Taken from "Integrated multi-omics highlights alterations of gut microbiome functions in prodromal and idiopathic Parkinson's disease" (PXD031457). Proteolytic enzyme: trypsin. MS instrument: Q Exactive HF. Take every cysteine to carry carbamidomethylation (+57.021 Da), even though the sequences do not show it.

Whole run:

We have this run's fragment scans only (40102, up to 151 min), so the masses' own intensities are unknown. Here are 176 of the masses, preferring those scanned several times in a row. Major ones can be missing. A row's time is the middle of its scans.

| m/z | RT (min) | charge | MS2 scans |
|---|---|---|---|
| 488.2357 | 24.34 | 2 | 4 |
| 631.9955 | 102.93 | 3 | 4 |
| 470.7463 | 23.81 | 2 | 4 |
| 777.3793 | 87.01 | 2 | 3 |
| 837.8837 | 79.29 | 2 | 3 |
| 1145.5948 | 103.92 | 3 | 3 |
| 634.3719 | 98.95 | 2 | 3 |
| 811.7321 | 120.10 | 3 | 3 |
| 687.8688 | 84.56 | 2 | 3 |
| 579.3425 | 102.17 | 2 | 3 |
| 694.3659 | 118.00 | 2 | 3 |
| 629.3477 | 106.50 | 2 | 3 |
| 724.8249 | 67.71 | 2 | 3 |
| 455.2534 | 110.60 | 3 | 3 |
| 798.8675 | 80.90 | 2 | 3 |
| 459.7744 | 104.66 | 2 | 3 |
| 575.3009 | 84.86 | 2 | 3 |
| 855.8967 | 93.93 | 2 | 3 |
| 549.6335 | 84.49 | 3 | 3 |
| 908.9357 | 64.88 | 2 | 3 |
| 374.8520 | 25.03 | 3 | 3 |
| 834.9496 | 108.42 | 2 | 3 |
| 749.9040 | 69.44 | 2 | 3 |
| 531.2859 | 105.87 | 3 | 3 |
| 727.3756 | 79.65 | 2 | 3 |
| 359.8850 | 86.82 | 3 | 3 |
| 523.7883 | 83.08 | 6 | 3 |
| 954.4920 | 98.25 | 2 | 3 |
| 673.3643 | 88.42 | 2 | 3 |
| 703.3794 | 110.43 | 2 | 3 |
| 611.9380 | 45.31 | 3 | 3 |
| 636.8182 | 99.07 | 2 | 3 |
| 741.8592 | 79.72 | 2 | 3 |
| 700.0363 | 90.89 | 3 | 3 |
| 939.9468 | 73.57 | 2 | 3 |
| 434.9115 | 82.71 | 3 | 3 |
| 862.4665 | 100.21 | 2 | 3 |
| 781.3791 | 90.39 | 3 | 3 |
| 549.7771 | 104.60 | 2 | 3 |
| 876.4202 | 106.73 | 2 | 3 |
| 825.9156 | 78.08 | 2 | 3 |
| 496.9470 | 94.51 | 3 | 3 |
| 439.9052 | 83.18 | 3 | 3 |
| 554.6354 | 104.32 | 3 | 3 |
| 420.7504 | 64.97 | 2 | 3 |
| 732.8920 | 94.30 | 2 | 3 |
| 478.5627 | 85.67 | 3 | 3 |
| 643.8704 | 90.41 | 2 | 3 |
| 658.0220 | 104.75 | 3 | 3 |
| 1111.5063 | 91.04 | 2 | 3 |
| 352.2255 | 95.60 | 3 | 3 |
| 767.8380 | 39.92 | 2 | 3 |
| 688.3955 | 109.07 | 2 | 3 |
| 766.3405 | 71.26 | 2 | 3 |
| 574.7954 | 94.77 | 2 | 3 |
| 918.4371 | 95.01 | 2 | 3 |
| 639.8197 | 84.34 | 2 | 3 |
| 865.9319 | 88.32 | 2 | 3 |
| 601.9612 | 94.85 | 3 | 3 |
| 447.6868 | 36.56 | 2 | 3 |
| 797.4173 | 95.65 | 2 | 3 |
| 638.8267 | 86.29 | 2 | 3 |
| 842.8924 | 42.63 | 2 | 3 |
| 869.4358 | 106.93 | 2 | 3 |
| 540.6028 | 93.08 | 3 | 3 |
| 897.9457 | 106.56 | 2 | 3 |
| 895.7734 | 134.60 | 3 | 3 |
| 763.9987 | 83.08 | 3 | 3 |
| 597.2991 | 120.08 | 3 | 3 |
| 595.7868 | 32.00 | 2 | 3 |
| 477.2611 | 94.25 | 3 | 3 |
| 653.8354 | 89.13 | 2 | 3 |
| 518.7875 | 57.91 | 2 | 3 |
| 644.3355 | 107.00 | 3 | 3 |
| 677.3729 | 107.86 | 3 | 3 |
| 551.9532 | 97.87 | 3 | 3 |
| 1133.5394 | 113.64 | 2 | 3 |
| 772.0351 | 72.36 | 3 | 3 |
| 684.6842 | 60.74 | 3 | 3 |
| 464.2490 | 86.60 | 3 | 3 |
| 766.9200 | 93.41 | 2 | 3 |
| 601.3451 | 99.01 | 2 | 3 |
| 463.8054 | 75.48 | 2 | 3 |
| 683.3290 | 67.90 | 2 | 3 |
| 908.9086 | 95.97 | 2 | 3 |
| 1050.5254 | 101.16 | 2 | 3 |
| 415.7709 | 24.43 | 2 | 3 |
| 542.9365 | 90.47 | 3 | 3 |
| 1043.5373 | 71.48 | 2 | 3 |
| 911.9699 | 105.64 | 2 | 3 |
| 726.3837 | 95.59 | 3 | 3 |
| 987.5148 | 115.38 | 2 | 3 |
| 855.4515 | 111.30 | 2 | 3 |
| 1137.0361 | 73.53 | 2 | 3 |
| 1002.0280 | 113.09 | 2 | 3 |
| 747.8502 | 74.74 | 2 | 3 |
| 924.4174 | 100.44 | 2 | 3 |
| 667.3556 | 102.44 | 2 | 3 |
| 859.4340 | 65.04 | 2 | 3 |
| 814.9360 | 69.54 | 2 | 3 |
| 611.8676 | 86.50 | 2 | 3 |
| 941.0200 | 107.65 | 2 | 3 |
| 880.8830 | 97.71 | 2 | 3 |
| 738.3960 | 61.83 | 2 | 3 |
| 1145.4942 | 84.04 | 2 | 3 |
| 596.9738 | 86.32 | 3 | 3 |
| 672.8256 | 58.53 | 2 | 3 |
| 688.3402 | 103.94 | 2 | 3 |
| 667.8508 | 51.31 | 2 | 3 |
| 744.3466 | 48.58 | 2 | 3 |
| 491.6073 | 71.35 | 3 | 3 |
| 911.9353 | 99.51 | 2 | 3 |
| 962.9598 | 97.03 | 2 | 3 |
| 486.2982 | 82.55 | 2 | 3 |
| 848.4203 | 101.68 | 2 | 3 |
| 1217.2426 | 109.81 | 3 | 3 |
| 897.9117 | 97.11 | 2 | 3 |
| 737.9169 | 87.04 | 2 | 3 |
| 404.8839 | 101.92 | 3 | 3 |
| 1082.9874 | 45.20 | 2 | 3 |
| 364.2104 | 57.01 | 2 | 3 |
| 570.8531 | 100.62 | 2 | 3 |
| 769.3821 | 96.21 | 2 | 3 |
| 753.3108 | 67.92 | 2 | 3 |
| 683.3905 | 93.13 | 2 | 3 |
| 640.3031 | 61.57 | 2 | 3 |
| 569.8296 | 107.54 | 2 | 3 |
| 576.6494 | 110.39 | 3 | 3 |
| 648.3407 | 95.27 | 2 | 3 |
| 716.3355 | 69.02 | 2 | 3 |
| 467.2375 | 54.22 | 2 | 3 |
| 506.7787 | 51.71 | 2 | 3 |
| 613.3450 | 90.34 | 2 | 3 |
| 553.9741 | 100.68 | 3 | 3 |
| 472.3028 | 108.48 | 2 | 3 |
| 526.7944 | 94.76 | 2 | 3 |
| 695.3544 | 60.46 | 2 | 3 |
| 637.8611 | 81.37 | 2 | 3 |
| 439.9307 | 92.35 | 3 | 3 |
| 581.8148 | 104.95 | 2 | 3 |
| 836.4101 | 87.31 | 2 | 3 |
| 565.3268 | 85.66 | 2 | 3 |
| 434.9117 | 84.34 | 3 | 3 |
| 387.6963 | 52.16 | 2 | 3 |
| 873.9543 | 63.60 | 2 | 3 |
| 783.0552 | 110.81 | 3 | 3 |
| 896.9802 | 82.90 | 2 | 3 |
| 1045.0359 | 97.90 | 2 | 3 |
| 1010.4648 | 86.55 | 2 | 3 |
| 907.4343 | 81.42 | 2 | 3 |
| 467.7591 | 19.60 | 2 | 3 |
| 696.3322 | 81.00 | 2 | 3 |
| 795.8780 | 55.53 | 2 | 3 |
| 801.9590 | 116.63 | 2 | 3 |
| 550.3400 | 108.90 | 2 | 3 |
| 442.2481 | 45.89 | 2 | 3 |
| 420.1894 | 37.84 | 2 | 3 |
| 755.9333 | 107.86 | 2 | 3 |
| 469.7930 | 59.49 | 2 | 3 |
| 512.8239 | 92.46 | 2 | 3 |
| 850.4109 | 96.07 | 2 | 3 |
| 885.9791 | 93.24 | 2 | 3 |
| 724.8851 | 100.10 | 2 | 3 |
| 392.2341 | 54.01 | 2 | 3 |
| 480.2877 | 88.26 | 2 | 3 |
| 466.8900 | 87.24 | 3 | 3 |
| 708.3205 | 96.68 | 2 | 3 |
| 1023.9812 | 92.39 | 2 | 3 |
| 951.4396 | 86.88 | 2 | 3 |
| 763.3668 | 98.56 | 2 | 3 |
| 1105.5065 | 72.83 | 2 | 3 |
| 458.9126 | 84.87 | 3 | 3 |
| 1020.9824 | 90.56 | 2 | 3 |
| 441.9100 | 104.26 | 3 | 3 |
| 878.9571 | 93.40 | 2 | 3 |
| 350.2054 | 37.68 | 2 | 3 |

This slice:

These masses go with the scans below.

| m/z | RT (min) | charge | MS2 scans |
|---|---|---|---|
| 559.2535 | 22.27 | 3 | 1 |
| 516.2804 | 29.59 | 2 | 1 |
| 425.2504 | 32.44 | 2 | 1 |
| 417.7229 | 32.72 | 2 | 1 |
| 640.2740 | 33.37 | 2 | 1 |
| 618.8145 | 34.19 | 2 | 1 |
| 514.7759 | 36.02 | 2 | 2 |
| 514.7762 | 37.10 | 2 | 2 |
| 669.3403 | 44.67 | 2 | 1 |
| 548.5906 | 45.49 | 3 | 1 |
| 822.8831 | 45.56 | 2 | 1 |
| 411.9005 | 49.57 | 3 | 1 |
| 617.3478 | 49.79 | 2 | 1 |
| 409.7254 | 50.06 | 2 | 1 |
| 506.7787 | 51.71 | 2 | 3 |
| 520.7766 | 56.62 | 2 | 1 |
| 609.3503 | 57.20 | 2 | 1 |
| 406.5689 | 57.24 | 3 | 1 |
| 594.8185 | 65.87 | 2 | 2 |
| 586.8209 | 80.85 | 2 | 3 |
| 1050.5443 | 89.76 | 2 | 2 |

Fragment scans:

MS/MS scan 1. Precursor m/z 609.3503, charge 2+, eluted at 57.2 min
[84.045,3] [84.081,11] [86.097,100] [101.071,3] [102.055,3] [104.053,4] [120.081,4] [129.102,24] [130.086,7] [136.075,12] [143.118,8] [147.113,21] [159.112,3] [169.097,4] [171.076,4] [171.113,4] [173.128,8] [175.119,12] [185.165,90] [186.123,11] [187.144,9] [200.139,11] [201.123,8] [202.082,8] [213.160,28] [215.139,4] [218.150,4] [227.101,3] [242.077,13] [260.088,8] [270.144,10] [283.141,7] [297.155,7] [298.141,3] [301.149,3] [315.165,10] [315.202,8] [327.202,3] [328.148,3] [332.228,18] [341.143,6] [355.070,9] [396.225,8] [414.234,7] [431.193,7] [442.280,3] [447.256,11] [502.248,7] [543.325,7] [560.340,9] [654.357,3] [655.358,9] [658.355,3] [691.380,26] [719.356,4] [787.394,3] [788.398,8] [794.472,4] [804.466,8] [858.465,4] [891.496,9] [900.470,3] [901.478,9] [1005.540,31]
Possible peptides:
* LVNSIMLDGKK: confident, 99%
Peak identities: 84.08 [K-NH3 immonium], 86.10 [L/I immonium], 104.05 [M immonium], 129.10 [y1-H2O], 130.09 [y1-NH3], 147.11 [y1], 173.13 [int SI-CO], 185.17 [a2], 186.12 [int GK], 201.12 [int SI], 202.08 [int NS], 213.16 [b2], 283.14 [int VNS-H2O], 297.16 [int NSI-H2O], 301.15 [int VNS], 315.17 [int NSI], 315.20 [y3-NH3], 327.20 [b3], 332.23 [y3], 396.23 [b4-H2O], 414.23 [b4], 447.26 [y4], 560.34 [y5], 658.36 [b6], 691.38 [y6], 804.47 [y7], 891.50 [y8], 1005.54 [y9]

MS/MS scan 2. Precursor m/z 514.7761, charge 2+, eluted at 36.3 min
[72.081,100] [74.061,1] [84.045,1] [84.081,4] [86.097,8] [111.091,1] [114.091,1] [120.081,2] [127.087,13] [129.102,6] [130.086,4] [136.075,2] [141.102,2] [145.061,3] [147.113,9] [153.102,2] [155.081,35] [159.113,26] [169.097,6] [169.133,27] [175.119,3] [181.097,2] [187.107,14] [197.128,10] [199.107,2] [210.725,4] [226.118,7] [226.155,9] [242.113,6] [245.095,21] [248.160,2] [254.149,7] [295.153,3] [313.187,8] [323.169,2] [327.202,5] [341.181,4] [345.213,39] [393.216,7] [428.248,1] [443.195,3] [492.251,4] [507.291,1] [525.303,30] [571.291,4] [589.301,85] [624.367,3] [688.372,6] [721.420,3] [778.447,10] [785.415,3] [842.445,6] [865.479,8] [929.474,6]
Possible peptides:
* VSGPVPM[+15.9949]PTK: confident, 99%
Peak identities: 72.08 [V immonium], 74.06 [T immonium], 84.08 [K-NH3 immonium], 127.09 [int GP-CO], 129.10 [y1-H2O], 130.09 [y1-NH3], 145.06 [int SG], 147.11 [y1], 155.08 [int GP], 159.11 [a2], 169.10 [b2-H2O], 169.13 [int PV-CO], 181.10 [int PT-H2O], 187.11 [b2], 197.13 [int PV], 199.11 [int PT], 226.12 [b3-H2O], 242.11 [int SGP], 245.10 [int PM[+15.9949]], 248.16 [y2], 254.15 [int GPV], 295.15 [y5 2+], 313.19 [a4], 323.17 [b4-H2O], 327.20 [y3-H2O], 341.18 [b4], 345.21 [y3], 393.22 [y7 2+], 428.25 [y4-CH4SO], 443.20 [int PM[+15.9949]PT], 492.25 [y4], 525.30 [y5-CH4SO], 571.29 [y5-H2O], 589.30 [y5], 624.37 [y6-CH4SO], 688.37 [y6], 721.42 [y7-CH4SO], 778.45 [y8-CH4SO], 785.42 [y7], 842.45 [y8], 865.48 [y9-CH4SO], 929.47 [y9]

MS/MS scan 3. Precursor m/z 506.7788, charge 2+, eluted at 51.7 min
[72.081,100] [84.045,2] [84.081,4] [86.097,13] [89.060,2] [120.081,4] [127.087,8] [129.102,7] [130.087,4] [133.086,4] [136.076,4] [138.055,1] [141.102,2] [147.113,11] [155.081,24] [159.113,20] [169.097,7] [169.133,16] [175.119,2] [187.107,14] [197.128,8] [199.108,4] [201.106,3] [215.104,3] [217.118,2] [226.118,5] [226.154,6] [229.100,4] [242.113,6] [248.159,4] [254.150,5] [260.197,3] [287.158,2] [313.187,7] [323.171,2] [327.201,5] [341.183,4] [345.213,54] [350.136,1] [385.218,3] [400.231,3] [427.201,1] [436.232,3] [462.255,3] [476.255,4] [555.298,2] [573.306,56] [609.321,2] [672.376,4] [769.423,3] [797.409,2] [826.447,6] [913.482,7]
Against scan 2, the neutral mass is about 15.99 Da lighter. Shared peaks include scan 2's b2, b4, y1, y2 and y3. Shifted by that mass, divided by the ion's charge: that scan's y4 to 476.26, y5 to 573.31, y5 2+ to 287.16, y6 to 672.38, y7 to 769.42.
Possible peptides:
* VSGPVPMPTK: confident, 99%
Peak identities: 72.08 [V immonium], 84.08 [K-NH3 immonium], 127.09 [int GP-CO], 129.10 [y1-H2O], 130.09 [y1-NH3], 147.11 [y1], 155.08 [int GP], 159.11 [a2], 169.10 [b2-H2O], 169.13 [int PV-CO], 187.11 [b2], 197.13 [int PV], 199.11 [int PT], 201.11 [int PM-CO], 226.12 [b3-H2O], 229.10 [int PM], 242.11 [int SGP], 248.16 [y2], 254.15 [int GPV], 287.16 [y5 2+], 313.19 [a4], 323.17 [b4-H2O], 327.20 [y3-H2O], 341.18 [b4], 345.21 [y3], 385.22 [y7 2+], 427.20 [int PMPT], 476.26 [y4], 555.30 [y5-H2O], 573.31 [y5], 672.38 [y6], 769.42 [y7], 826.45 [y8], 913.48 [y9]

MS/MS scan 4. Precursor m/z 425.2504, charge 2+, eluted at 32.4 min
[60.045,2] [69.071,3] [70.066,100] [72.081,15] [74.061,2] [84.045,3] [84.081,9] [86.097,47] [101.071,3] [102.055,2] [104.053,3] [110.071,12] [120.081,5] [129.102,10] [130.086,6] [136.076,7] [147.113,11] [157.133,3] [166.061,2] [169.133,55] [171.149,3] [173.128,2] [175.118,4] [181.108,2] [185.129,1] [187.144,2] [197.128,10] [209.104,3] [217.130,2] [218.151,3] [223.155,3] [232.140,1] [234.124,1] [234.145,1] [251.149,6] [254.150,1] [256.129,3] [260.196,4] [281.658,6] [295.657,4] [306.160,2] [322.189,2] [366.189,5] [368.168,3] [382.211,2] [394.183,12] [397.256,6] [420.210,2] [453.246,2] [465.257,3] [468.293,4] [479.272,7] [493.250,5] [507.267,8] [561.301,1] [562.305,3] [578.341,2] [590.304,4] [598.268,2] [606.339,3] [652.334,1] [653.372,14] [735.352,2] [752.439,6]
Possible peptides:
* PVGQAHIK: confident, 99%
Peak identities: 70.07 [P immonium], 72.08 [V immonium], 84.05 [Q-NH3 immonium], 84.08 [K-NH3 immonium], 86.10 [L/I immonium], 101.07 [Q immonium], 110.07 [H immonium], 129.10 [y1-H2O], 130.09 [y1-NH3], 147.11 [y1], 169.13 [a2], 181.11 [int AH-CO], 197.13 [b2], 209.10 [int AH], 223.16 [int HI-CO], 251.15 [int HI], 254.15 [b3], 260.20 [y2], 295.66 [b6 2+], 322.19 [int AHI], 382.21 [b4], 394.18 [int GQAH], 397.26 [y3], 453.25 [b5], 468.29 [y4], 562.31 [a6], 590.30 [b6], 653.37 [y6], 752.44 [y7]

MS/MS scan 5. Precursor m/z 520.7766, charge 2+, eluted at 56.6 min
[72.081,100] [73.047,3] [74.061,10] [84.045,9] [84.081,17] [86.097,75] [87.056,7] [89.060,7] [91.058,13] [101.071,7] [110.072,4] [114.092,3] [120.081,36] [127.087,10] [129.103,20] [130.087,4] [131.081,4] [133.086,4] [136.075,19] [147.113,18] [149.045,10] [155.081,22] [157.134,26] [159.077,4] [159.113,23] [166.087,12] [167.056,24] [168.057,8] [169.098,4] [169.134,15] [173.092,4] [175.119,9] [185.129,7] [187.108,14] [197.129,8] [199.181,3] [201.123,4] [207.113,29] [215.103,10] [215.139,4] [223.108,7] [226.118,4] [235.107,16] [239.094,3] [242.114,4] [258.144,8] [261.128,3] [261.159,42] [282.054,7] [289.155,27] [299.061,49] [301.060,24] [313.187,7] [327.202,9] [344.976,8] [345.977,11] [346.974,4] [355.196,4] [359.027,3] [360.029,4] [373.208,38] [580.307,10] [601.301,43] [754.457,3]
Possible peptides:
* VSGPVPMPT[+27.9949]K: tentative, 40%
Peak identities: 72.08 [V immonium], 84.08 [K-NH3 immonium], 129.10 [y1-H2O], 130.09 [y1-NH3], 147.11 [y1], 159.11 [a2], 169.10 [b2-H2O], 187.11 [b2], 226.12 [b3-H2O], 242.11 [int SGP], 258.14 [y2-H2O], 355.20 [y3-H2O], 373.21 [y3], 601.30 [y5]

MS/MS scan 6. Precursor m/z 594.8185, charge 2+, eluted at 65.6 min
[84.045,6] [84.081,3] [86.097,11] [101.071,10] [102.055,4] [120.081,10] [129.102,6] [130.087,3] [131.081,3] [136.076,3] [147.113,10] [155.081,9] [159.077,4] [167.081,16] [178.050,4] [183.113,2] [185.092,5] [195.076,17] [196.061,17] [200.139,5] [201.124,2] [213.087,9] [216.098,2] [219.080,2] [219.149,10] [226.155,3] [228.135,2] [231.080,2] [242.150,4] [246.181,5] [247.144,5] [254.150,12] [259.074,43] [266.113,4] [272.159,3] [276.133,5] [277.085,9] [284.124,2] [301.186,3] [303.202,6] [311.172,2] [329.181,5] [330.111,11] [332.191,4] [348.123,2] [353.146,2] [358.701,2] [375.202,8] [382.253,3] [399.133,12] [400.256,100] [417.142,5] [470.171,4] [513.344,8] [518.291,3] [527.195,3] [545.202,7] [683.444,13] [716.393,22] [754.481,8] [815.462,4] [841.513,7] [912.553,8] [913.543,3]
Possible peptides:
* EM[+15.9949]ASAGLIPGVK: confident, 99%
Peak identities: 84.05 [E-H2O immonium], 84.08 [K-NH3 immonium], 86.10 [L/I immonium], 102.06 [a1], 129.10 [y1-H2O], 130.09 [y1-NH3], 131.08 [int AS-CO], 147.11 [y1], 155.08 [int PG], 159.08 [int AS], 213.09 [b2-CH4SO], 216.10 [int SAG], 219.08 [int M[+15.9949]A], 242.15 [int AGL], 246.18 [y2], 254.15 [int PGV], 259.07 [b2-H2O], 277.09 [b2], 284.12 [b3-CH4SO], 303.20 [y3], 329.18 [int SAGL], 330.11 [b3-H2O], 348.12 [b3], 400.26 [y4], 417.14 [b4-H2O], 513.34 [y5], 545.20 [b6-H2O], 683.44 [y7], 754.48 [y8], 841.51 [y9], 912.55 [y10]

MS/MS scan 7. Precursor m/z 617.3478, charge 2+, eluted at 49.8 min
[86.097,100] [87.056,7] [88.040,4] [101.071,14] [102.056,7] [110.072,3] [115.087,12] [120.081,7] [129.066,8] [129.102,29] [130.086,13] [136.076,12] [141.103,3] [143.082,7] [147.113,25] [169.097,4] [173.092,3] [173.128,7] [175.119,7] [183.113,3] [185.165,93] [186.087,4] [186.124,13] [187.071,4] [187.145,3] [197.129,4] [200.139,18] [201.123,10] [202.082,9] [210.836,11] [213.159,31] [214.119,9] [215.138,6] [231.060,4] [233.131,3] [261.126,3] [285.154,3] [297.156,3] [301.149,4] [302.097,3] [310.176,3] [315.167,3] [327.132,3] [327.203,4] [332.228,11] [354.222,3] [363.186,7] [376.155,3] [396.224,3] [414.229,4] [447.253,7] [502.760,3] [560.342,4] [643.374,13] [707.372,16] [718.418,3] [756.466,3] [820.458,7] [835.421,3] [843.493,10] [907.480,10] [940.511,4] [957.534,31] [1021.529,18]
Relative to scan 1, the neutral mass is about 16.00 Da heavier. The peaks in common include scan 1's b2, b3, b4, y1, y3, y4 and y5. Moved by the same mass: that scan's y6 to 707.37, y7 to 820.46, y8 to 907.48, y9 to 1021.53.
Possible peptides:
* LVNSIM[+15.9949]LDGKK: confident, 99%
Peak identities: 86.10 [L/I immonium], 87.06 [N immonium], 88.04 [D immonium], 129.10 [y1-H2O], 130.09 [y1-NH3], 147.11 [y1], 173.13 [int SI-CO], 183.11 [int SI-H2O], 185.17 [a2], 186.12 [int GK], 201.12 [int SI], 202.08 [int NS], 213.16 [b2], 214.12 [int VN], 233.13 [int IM[+15.9949]-CO], 261.13 [int IM[+15.9949]], 297.16 [int NSI-H2O], 301.15 [int VNS], 310.18 [b3-NH3], 315.17 [int NSI], 327.20 [b3], 332.23 [y3], 376.16 [int M[+15.9949]LD], 396.22 [b4-H2O], 414.23 [b4], 447.25 [y4], 502.76 [y9-NH3 2+], 560.34 [y5], 643.37 [y6-CH4SO], 707.37 [y6], 820.46 [y7], 843.49 [y8-CH4SO], 907.48 [y8], 957.53 [y9-CH4SO], 1021.53 [y9]

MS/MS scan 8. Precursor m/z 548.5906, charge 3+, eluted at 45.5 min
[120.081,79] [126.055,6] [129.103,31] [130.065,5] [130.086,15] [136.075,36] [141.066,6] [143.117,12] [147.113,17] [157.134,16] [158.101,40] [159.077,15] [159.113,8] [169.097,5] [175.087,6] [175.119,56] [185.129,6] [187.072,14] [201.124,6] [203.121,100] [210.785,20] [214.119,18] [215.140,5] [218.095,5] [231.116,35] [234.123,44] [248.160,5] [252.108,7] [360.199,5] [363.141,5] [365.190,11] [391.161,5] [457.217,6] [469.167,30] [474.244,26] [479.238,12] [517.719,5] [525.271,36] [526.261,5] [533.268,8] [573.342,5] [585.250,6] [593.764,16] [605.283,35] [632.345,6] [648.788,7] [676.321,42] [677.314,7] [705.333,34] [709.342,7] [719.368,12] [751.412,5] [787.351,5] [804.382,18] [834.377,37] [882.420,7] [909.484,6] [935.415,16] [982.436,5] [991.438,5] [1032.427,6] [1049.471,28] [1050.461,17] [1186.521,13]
Possible peptides:
* MVVQHNMQAMNANR: confident, 99%
Peak identities: 175.12 [y1], 203.12 [a2], 231.12 [b2], 360.20 [y3], 457.22 [y4-NH3], 474.24 [y4], 479.24 [int VQHN], 585.25 [y10-NH3 2+], 593.76 [y10 2+], 605.28 [y5], 676.32 [y6], 709.34 [b6], 787.35 [y7-NH3], 804.38 [y7], 935.42 [y8], 1032.43 [y9-NH3], 1049.47 [y9], 1186.52 [y10]

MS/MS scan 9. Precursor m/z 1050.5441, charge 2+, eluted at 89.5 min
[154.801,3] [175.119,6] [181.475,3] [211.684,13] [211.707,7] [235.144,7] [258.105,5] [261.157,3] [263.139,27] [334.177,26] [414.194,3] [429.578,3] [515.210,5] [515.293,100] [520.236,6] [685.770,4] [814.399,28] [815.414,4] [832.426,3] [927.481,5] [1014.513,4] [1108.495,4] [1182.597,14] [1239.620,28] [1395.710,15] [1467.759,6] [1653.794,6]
Possible peptides: no reliable match

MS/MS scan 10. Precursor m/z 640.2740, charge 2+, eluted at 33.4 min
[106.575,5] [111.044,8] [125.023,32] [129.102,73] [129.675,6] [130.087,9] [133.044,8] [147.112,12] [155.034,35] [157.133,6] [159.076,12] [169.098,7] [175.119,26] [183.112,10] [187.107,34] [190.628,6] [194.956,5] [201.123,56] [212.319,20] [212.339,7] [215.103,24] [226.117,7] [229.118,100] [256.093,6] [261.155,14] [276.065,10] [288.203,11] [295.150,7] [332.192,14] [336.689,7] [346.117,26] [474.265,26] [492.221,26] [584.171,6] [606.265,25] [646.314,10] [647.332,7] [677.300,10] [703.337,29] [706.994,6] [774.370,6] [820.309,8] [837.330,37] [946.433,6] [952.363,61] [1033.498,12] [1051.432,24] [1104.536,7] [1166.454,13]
Possible peptides:
* IDVDCANCANK: confident, 99%
Peak identities: 129.10 [y1-H2O], 130.09 [y1-NH3], 133.04 [C(cam) immonium], 147.11 [y1], 187.11 [int DV-CO], 201.12 [a2], 215.10 [int DV], 229.12 [b2], 261.16 [y2], 276.07 [int DC], 332.19 [y3], 346.12 [int CAN], 492.22 [y4], 606.27 [y5], 677.30 [y6], 820.31 [y7-NH3], 837.33 [y7], 952.36 [y8], 1051.43 [y9], 1166.45 [y10]

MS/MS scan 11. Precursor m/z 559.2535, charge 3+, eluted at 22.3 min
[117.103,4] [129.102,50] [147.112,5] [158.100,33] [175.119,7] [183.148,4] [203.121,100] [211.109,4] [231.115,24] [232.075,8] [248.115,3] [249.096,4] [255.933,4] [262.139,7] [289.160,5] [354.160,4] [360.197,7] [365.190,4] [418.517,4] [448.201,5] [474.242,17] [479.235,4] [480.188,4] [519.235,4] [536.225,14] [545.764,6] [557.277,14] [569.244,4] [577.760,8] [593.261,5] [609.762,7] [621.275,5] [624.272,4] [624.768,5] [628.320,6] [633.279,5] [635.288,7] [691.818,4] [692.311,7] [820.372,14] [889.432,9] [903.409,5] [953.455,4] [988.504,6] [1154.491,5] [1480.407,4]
Relative to scan 8, this peptide measures about 31.99 Da heavier. The peaks in common include that scan's b2, y1, y3 and y4. Moved by the same mass, divided by the ion's charge: scan 8's y10 2+ to 609.76.
Possible peptides:
* MVVQHNM[+15.9949]QAM[+15.9949]NANR: confident, 98%
Peak identities: 175.12 [y1], 203.12 [a2], 231.12 [b2], 289.16 [y2], 360.20 [y3], 365.19 [int VQH], 474.24 [y4], 479.24 [int VQHN], 519.24 [b9-H2O 2+], 557.28 [y5-CH4SO], 577.76 [y10-CH4SO 2+], 609.76 [y10 2+], 621.28 [y5], 692.31 [y6], 820.37 [y7], 903.41 [y8-CH4SO]

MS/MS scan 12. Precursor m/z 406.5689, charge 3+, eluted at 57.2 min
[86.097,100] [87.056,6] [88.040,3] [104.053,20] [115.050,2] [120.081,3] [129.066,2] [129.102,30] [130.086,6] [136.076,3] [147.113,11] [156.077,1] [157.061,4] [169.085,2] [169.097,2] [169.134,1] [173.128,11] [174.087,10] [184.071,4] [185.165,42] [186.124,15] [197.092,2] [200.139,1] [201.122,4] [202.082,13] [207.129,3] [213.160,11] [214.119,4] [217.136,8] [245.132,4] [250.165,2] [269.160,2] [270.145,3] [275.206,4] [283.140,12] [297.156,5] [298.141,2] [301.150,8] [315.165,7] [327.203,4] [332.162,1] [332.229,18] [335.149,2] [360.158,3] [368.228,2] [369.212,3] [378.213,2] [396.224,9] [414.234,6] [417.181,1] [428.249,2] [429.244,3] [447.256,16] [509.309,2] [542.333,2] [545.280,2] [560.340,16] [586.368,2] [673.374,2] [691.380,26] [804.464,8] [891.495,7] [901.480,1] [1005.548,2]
The same neutral mass as scan 1, in a different charge state and at about the same time. The peaks in common include scan 1's y1, y3, y4, y5, y6, y7, y8 and y9.
Possible peptides:
* LVNSIMLDGKK: confident, 99%
Peak identities: 86.10 [L/I immonium], 87.06 [N immonium], 88.04 [D immonium], 104.05 [M immonium], 129.10 [y1-H2O], 130.09 [y1-NH3], 147.11 [y1], 173.13 [int SI-CO], 174.09 [int NS-CO], 184.07 [int NS-H2O], 185.17 [a2], 186.12 [int GK], 201.12 [int SI], 202.08 [int NS], 213.16 [b2], 214.12 [int VN], 217.14 [int IM-CO], 245.13 [int IM], 275.21 [y2], 283.14 [int VNS-H2O], 297.16 [int NSI-H2O], 301.15 [int VNS], 315.17 [int NSI], 327.20 [b3], 332.16 [int SIM], 332.23 [y3], 360.16 [int MLD], 396.22 [b4-H2O], 414.23 [b4], 417.18 [int MLDG], 429.24 [y4-H2O], 447.26 [y4], 509.31 [b5-H2O], 542.33 [y5-H2O], 560.34 [y5], 673.37 [y6-H2O], 691.38 [y6], 804.46 [y7], 891.50 [y8], 1005.55 [y9]

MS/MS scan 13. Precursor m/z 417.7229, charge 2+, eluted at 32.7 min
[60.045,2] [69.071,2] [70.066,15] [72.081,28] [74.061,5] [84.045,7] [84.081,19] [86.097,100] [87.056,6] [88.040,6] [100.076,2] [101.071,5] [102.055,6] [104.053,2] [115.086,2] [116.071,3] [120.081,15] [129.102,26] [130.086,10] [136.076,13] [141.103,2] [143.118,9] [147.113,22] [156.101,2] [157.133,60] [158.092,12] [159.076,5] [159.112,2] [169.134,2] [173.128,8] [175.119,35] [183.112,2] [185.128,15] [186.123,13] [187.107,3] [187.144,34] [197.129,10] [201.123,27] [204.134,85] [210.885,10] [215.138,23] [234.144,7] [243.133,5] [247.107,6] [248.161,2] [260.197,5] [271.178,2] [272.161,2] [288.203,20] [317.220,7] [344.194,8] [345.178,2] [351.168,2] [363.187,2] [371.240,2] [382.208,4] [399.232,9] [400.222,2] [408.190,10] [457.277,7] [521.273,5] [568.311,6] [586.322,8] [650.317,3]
Possible peptides:
* AIEIGM[+15.9949]GK: confident, 99%
Peak identities: 84.05 [E-H2O immonium], 84.08 [K-NH3 immonium], 86.10 [L/I immonium], 102.06 [E immonium], 104.05 [M immonium], 129.10 [y1-H2O], 130.09 [y1-NH3], 147.11 [y1], 157.13 [a2], 185.13 [b2], 186.12 [y2-H2O], 187.11 [y2-NH3], 204.13 [y2], 215.14 [int IE-CO], 243.13 [int IE], 344.19 [y4-CH4SO], 351.17 [y3], 382.21 [y7 2+], 408.19 [y4], 457.28 [y5-CH4SO], 521.27 [y5], 586.32 [y6-CH4SO], 650.32 [y6]

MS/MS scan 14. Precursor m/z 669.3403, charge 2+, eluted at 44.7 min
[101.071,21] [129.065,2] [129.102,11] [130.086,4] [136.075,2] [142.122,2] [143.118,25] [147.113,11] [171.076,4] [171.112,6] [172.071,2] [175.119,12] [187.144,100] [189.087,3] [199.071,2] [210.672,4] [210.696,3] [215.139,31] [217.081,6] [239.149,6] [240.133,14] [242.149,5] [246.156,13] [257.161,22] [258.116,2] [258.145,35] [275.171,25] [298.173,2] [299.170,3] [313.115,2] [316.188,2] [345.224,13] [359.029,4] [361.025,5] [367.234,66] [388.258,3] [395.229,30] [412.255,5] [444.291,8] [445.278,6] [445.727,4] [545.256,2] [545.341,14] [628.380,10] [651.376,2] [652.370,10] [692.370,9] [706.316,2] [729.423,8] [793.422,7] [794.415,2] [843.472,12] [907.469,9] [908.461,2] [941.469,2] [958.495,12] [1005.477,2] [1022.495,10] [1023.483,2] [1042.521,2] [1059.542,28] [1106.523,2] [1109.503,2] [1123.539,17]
Possible peptides:
* TLTDNTM[+15.9949]TVVAR: confident, 99%
Peak identities: 175.12 [y1], 187.14 [a2], 215.14 [b2], 246.16 [y2], 298.17 [b3-H2O], 316.19 [b3], 345.22 [y3], 444.29 [y4], 445.73 [y8-NH3 2+], 545.26 [b5], 545.34 [y5], 628.38 [y6-CH4SO], 692.37 [y6], 729.42 [y7-CH4SO], 793.42 [y7], 843.47 [y8-CH4SO], 907.47 [y8], 958.50 [y9-CH4SO], 1022.50 [y9], 1059.54 [y10-CH4SO], 1106.52 [y10-NH3], 1123.54 [y10]

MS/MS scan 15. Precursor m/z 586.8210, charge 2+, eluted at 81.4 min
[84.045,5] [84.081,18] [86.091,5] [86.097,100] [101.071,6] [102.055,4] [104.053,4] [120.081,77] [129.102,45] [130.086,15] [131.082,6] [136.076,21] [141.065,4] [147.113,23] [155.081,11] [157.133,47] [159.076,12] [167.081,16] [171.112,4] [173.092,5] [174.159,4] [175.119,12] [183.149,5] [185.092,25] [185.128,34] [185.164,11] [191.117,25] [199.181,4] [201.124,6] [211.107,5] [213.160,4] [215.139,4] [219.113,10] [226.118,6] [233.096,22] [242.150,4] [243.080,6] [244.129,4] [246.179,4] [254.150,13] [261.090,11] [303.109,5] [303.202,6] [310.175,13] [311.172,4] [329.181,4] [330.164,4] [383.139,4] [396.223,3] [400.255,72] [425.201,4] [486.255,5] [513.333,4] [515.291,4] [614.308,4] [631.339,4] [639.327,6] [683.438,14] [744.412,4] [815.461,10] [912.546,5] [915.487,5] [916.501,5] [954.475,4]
Compared with scan 6, this peptide measures about 15.99 Da lighter. The peaks in common include that scan's y1, y2, y3, y4, y5, y7 and y10. Shifted by that mass: that scan's b2 to 261.09.
Possible peptides:
* EMASAGLIPGVK: confident, 99%
Peak identities: 84.05 [E-H2O immonium], 84.08 [K-NH3 immonium], 86.10 [L/I immonium], 102.06 [a1], 104.05 [M immonium], 129.10 [y1-H2O], 130.09 [y1-NH3], 147.11 [y1], 233.10 [a2], 242.15 [int AGL], 243.08 [b2-H2O], 246.18 [y2], 254.15 [int PGV], 261.09 [b2], 303.20 [y3], 329.18 [int SAGL], 400.26 [y4], 513.33 [y5], 683.44 [y7], 912.55 [y10]

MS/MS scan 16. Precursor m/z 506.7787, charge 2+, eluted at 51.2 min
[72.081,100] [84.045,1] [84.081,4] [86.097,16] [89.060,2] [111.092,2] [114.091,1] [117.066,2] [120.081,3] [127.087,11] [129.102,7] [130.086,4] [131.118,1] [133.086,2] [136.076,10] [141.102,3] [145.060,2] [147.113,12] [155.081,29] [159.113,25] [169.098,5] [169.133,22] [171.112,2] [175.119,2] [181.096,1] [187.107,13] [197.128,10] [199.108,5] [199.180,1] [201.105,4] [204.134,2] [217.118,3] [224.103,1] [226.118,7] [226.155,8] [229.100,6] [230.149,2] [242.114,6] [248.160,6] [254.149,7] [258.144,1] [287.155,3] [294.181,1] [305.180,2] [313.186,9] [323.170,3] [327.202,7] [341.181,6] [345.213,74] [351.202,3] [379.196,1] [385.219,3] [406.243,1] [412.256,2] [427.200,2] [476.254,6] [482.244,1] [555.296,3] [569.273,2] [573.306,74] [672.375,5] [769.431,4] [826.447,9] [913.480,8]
Same precursor as scan 3. Shared peaks include that scan's y4, y5, y5 2+, y6, y7, y7 2+, y8 and y9.
Possible peptides:
* VSGPVPMPTK: confident, 99%
Peak identities: 72.08 [V immonium], 84.08 [K-NH3 immonium], 117.07 [int SG-CO], 127.09 [int GP-CO], 129.10 [y1-H2O], 130.09 [y1-NH3], 145.06 [int SG], 147.11 [y1], 155.08 [int GP], 159.11 [a2], 169.10 [b2-H2O], 169.13 [int PV-CO], 171.11 [int PT-CO], 181.10 [int PT-H2O], 187.11 [b2], 197.13 [int PV], 199.11 [int PT], 201.11 [int PM-CO], 224.10 [int SGP-H2O], 226.12 [b3-H2O], 229.10 [int PM], 230.15 [y2-H2O], 242.11 [int SGP], 248.16 [y2], 254.15 [int GPV], 287.16 [y5 2+], 294.18 [int PVP], 313.19 [a4], 323.17 [b4-H2O], 327.20 [y3-H2O], 341.18 [b4], 345.21 [y3], 351.20 [int GPVP], 385.22 [y7 2+], 427.20 [int PMPT], 476.25 [y4], 555.30 [y5-H2O], 573.31 [y5], 672.38 [y6], 769.43 [y7], 826.45 [y8], 913.48 [y9]

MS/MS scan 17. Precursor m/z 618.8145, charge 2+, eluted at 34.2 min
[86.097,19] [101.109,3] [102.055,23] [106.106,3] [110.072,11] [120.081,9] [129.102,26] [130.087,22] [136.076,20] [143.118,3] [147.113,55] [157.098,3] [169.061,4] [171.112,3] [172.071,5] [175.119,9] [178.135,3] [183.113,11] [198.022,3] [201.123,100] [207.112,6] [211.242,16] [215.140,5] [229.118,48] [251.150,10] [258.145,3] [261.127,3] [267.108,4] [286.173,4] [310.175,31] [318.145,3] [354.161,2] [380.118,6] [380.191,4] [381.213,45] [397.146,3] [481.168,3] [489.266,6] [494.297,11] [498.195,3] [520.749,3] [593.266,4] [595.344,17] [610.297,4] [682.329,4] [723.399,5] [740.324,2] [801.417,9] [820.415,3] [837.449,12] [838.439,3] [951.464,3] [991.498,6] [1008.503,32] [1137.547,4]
Possible peptides:
* VEGNNQTIAYK: confident, 99%
Peak identities: 86.10 [L/I immonium], 102.06 [E immonium], 129.10 [y1-H2O], 130.09 [y1-NH3], 136.08 [Y immonium], 147.11 [y1], 172.07 [int GN], 201.12 [a2], 215.14 [int TI], 229.12 [b2], 258.15 [a3], 286.17 [int TIA], 310.18 [y2], 381.21 [y3], 494.30 [y4], 595.34 [y5], 610.30 [parent-NH3 2+], 723.40 [y6], 820.42 [y7-NH3], 837.45 [y7], 1008.50 [y9], 1137.55 [y10]

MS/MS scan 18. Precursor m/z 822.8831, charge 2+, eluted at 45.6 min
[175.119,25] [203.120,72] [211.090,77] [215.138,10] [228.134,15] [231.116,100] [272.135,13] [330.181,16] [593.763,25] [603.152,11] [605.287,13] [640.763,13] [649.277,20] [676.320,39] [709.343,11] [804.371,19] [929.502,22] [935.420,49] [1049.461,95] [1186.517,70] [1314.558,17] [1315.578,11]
Possible peptides:
* MVVQHNMQAMNANR with an M+1 precursor: confident, 99%
Peak identities: 175.12 [y1], 203.12 [a2], 228.13 [int VQ], 231.12 [b2], 272.14 [y2-NH3], 330.18 [b3], 593.76 [y10 2+], 605.29 [y5], 649.28 [y11-NH3 2+], 676.32 [y6], 709.34 [b6], 804.37 [y7], 935.42 [y8], 1049.46 [y9], 1186.52 [y10], 1314.56 [y11]

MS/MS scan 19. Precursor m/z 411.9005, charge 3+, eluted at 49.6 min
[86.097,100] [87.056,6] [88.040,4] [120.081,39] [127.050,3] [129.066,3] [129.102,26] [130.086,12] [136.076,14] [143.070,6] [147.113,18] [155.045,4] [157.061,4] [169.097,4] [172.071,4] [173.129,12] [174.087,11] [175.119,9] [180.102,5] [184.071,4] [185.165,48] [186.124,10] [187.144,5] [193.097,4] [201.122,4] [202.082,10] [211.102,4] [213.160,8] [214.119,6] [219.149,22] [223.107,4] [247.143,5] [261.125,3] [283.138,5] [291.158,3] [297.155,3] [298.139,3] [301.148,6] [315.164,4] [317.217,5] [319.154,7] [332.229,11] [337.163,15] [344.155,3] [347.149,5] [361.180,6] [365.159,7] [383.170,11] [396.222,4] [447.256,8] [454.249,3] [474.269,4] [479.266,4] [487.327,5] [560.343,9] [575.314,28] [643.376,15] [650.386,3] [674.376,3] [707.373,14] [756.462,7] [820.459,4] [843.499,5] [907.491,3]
The same neutral mass as scan 7, at another charge and at about the same time. The peaks in common include that scan's b2, y1, y3, y4, y5, y6, y7 and y8.
Possible peptides:
* LVNSIM[+15.9949]LDGKK: confident, 99%
Peak identities: 86.10 [L/I immonium], 87.06 [N immonium], 88.04 [D immonium], 129.10 [y1-H2O], 130.09 [y1-NH3], 147.11 [y1], 185.17 [a2], 213.16 [b2], 283.14 [int VNS-H2O], 297.16 [int NSI-H2O], 301.15 [int VNS], 315.16 [int NSI], 332.23 [y3], 396.22 [b4-H2O], 447.26 [y4], 454.25 [y8 2+], 560.34 [y5], 643.38 [y6-CH4SO], 707.37 [y6], 756.46 [y7-CH4SO], 820.46 [y7], 907.49 [y8]

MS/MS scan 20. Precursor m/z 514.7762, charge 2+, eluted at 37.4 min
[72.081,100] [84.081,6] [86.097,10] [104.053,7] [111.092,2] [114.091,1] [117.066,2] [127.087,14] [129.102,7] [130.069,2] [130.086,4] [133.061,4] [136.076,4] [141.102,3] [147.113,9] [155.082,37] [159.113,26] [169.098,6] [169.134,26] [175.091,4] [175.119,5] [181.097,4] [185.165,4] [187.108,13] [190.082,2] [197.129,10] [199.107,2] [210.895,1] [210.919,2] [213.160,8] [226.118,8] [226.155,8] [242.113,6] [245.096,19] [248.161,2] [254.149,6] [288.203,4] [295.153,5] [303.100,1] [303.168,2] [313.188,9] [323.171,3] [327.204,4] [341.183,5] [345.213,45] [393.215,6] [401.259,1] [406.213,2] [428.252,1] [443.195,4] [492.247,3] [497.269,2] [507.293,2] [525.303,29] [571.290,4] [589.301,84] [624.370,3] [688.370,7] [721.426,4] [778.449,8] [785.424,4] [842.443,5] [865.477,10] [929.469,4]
The same precursor as scan 2. Recurring here: that scan's y4, y5, y5 2+, y6, y7, y7 2+, y8 and y9.
Possible peptides:
* VSGPVPM[+15.9949]PTK: confident, 99%
Peak identities: 72.08 [V immonium], 84.08 [K-NH3 immonium], 104.05 [M immonium], 127.09 [int GP-CO], 129.10 [y1-H2O], 130.09 [y1-NH3], 147.11 [y1], 155.08 [int GP], 159.11 [a2], 169.10 [b2-H2O], 169.13 [int PV-CO], 181.10 [int PT-H2O], 187.11 [b2], 197.13 [int PV], 199.11 [int PT], 226.12 [b3-H2O], 242.11 [int SGP], 245.10 [int PM[+15.9949]], 248.16 [y2], 254.15 [int GPV], 295.15 [y5 2+], 313.19 [a4], 323.17 [b4-H2O], 327.20 [y3-H2O], 341.18 [b4], 345.21 [y3], 393.22 [y7 2+], 428.25 [y4-CH4SO], 443.20 [int PM[+15.9949]PT], 492.25 [y4], 525.30 [y5-CH4SO], 571.29 [y5-H2O], 589.30 [y5], 624.37 [y6-CH4SO], 688.37 [y6], 721.43 [y7-CH4SO], 778.45 [y8-CH4SO], 785.42 [y7], 842.44 [y8], 865.48 [y9-CH4SO], 929.47 [y9]

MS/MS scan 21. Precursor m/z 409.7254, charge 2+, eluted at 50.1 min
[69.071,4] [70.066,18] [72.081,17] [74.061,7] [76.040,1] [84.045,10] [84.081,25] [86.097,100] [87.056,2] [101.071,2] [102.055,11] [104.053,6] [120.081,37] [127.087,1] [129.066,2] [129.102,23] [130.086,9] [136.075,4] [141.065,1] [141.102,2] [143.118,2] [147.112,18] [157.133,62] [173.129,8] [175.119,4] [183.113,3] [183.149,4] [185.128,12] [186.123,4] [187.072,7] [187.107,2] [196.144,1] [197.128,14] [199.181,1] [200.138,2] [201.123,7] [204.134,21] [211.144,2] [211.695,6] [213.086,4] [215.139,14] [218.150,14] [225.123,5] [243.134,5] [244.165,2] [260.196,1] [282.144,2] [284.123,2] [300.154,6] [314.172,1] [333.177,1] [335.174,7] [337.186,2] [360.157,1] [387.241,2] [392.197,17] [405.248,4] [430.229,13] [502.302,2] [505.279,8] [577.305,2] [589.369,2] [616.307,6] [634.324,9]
Against scan 13, the neutral mass is about 16.00 Da lighter. Recurring here: scan 13's b2, y1 and y2. Shifted by that mass: scan 13's y3 to 335.17, y4 to 392.20, y5 to 505.28, y6 to 634.32.
Possible peptides:
* AIEIGMGK: confident, 99%
Peak identities: 84.05 [E-H2O immonium], 84.08 [K-NH3 immonium], 86.10 [L/I immonium], 102.06 [E immonium], 104.05 [M immonium], 129.10 [y1-H2O], 130.09 [y1-NH3], 147.11 [y1], 157.13 [a2], 185.13 [b2], 186.12 [y2-H2O], 187.11 [y2-NH3], 204.13 [y2], 215.14 [int IE-CO], 225.12 [int IE-H2O], 243.13 [int IE], 282.14 [int EIG-H2O], 300.15 [int EIG], 314.17 [b3], 335.17 [y3], 392.20 [y4], 505.28 [y5], 616.31 [y6-H2O], 634.32 [y6]

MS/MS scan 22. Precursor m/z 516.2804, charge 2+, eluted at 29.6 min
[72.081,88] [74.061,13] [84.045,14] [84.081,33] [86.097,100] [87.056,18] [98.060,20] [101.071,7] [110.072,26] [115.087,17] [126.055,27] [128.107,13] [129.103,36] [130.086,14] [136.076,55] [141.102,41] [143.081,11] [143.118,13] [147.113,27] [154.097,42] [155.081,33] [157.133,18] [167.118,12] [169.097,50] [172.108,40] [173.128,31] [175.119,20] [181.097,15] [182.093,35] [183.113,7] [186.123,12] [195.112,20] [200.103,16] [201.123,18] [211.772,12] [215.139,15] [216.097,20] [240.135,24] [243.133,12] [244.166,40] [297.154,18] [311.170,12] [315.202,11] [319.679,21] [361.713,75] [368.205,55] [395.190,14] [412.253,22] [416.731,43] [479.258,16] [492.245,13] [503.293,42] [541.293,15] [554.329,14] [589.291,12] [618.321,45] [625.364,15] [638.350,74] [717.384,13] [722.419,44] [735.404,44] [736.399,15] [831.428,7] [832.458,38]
Possible peptides:
* QAPPPPEAPK: confident, 99%
Peak identities: 84.05 [E-H2O immonium], 84.08 [K-NH3 immonium], 101.07 [a1], 129.10 [y1-H2O], 130.09 [y1-NH3], 147.11 [y1], 172.11 [a2], 182.09 [b2-H2O], 200.10 [b2], 244.17 [y2], 297.15 [b3], 315.20 [y3], 319.68 [y6 2+], 368.21 [y7 2+], 395.19 [int PPEA], 416.73 [y8 2+], 492.25 [int PPPEA], 541.29 [y5], 638.35 [y6], 735.40 [y7], 832.46 [y8]

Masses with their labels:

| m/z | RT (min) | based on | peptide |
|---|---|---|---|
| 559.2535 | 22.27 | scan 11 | MVVQHNM[+15.9949]QAM[+15.9949]NANR |
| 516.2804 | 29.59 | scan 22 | QAPPPPEAPK |
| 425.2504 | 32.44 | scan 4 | PVGQAHIK |
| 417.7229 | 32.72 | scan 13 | AIEIGM[+15.9949]GK |
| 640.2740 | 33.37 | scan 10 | IDVDCANCANK |
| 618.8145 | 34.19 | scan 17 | VEGNNQTIAYK |
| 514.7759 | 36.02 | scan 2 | VSGPVPM[+15.9949]PTK |
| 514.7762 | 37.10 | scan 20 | VSGPVPM[+15.9949]PTK |
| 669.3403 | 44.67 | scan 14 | TLTDNTM[+15.9949]TVVAR |
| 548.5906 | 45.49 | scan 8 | MVVQHNMQAMNANR |
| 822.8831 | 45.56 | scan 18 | MVVQHNMQAMNANR with an M+1 precursor |
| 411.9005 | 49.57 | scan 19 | LVNSIM[+15.9949]LDGKK |
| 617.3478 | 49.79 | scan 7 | LVNSIM[+15.9949]LDGKK |
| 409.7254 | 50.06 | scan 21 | AIEIGMGK |
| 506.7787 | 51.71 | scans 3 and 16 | VSGPVPMPTK |
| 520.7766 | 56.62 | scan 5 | VSGPVPMPT[+27.9949]K (only a guess) |
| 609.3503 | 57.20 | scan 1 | LVNSIMLDGKK |
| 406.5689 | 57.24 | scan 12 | LVNSIMLDGKK |
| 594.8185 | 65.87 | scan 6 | EM[+15.9949]ASAGLIPGVK |
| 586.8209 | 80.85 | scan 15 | EMASAGLIPGVK |
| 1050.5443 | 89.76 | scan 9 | unlabelled |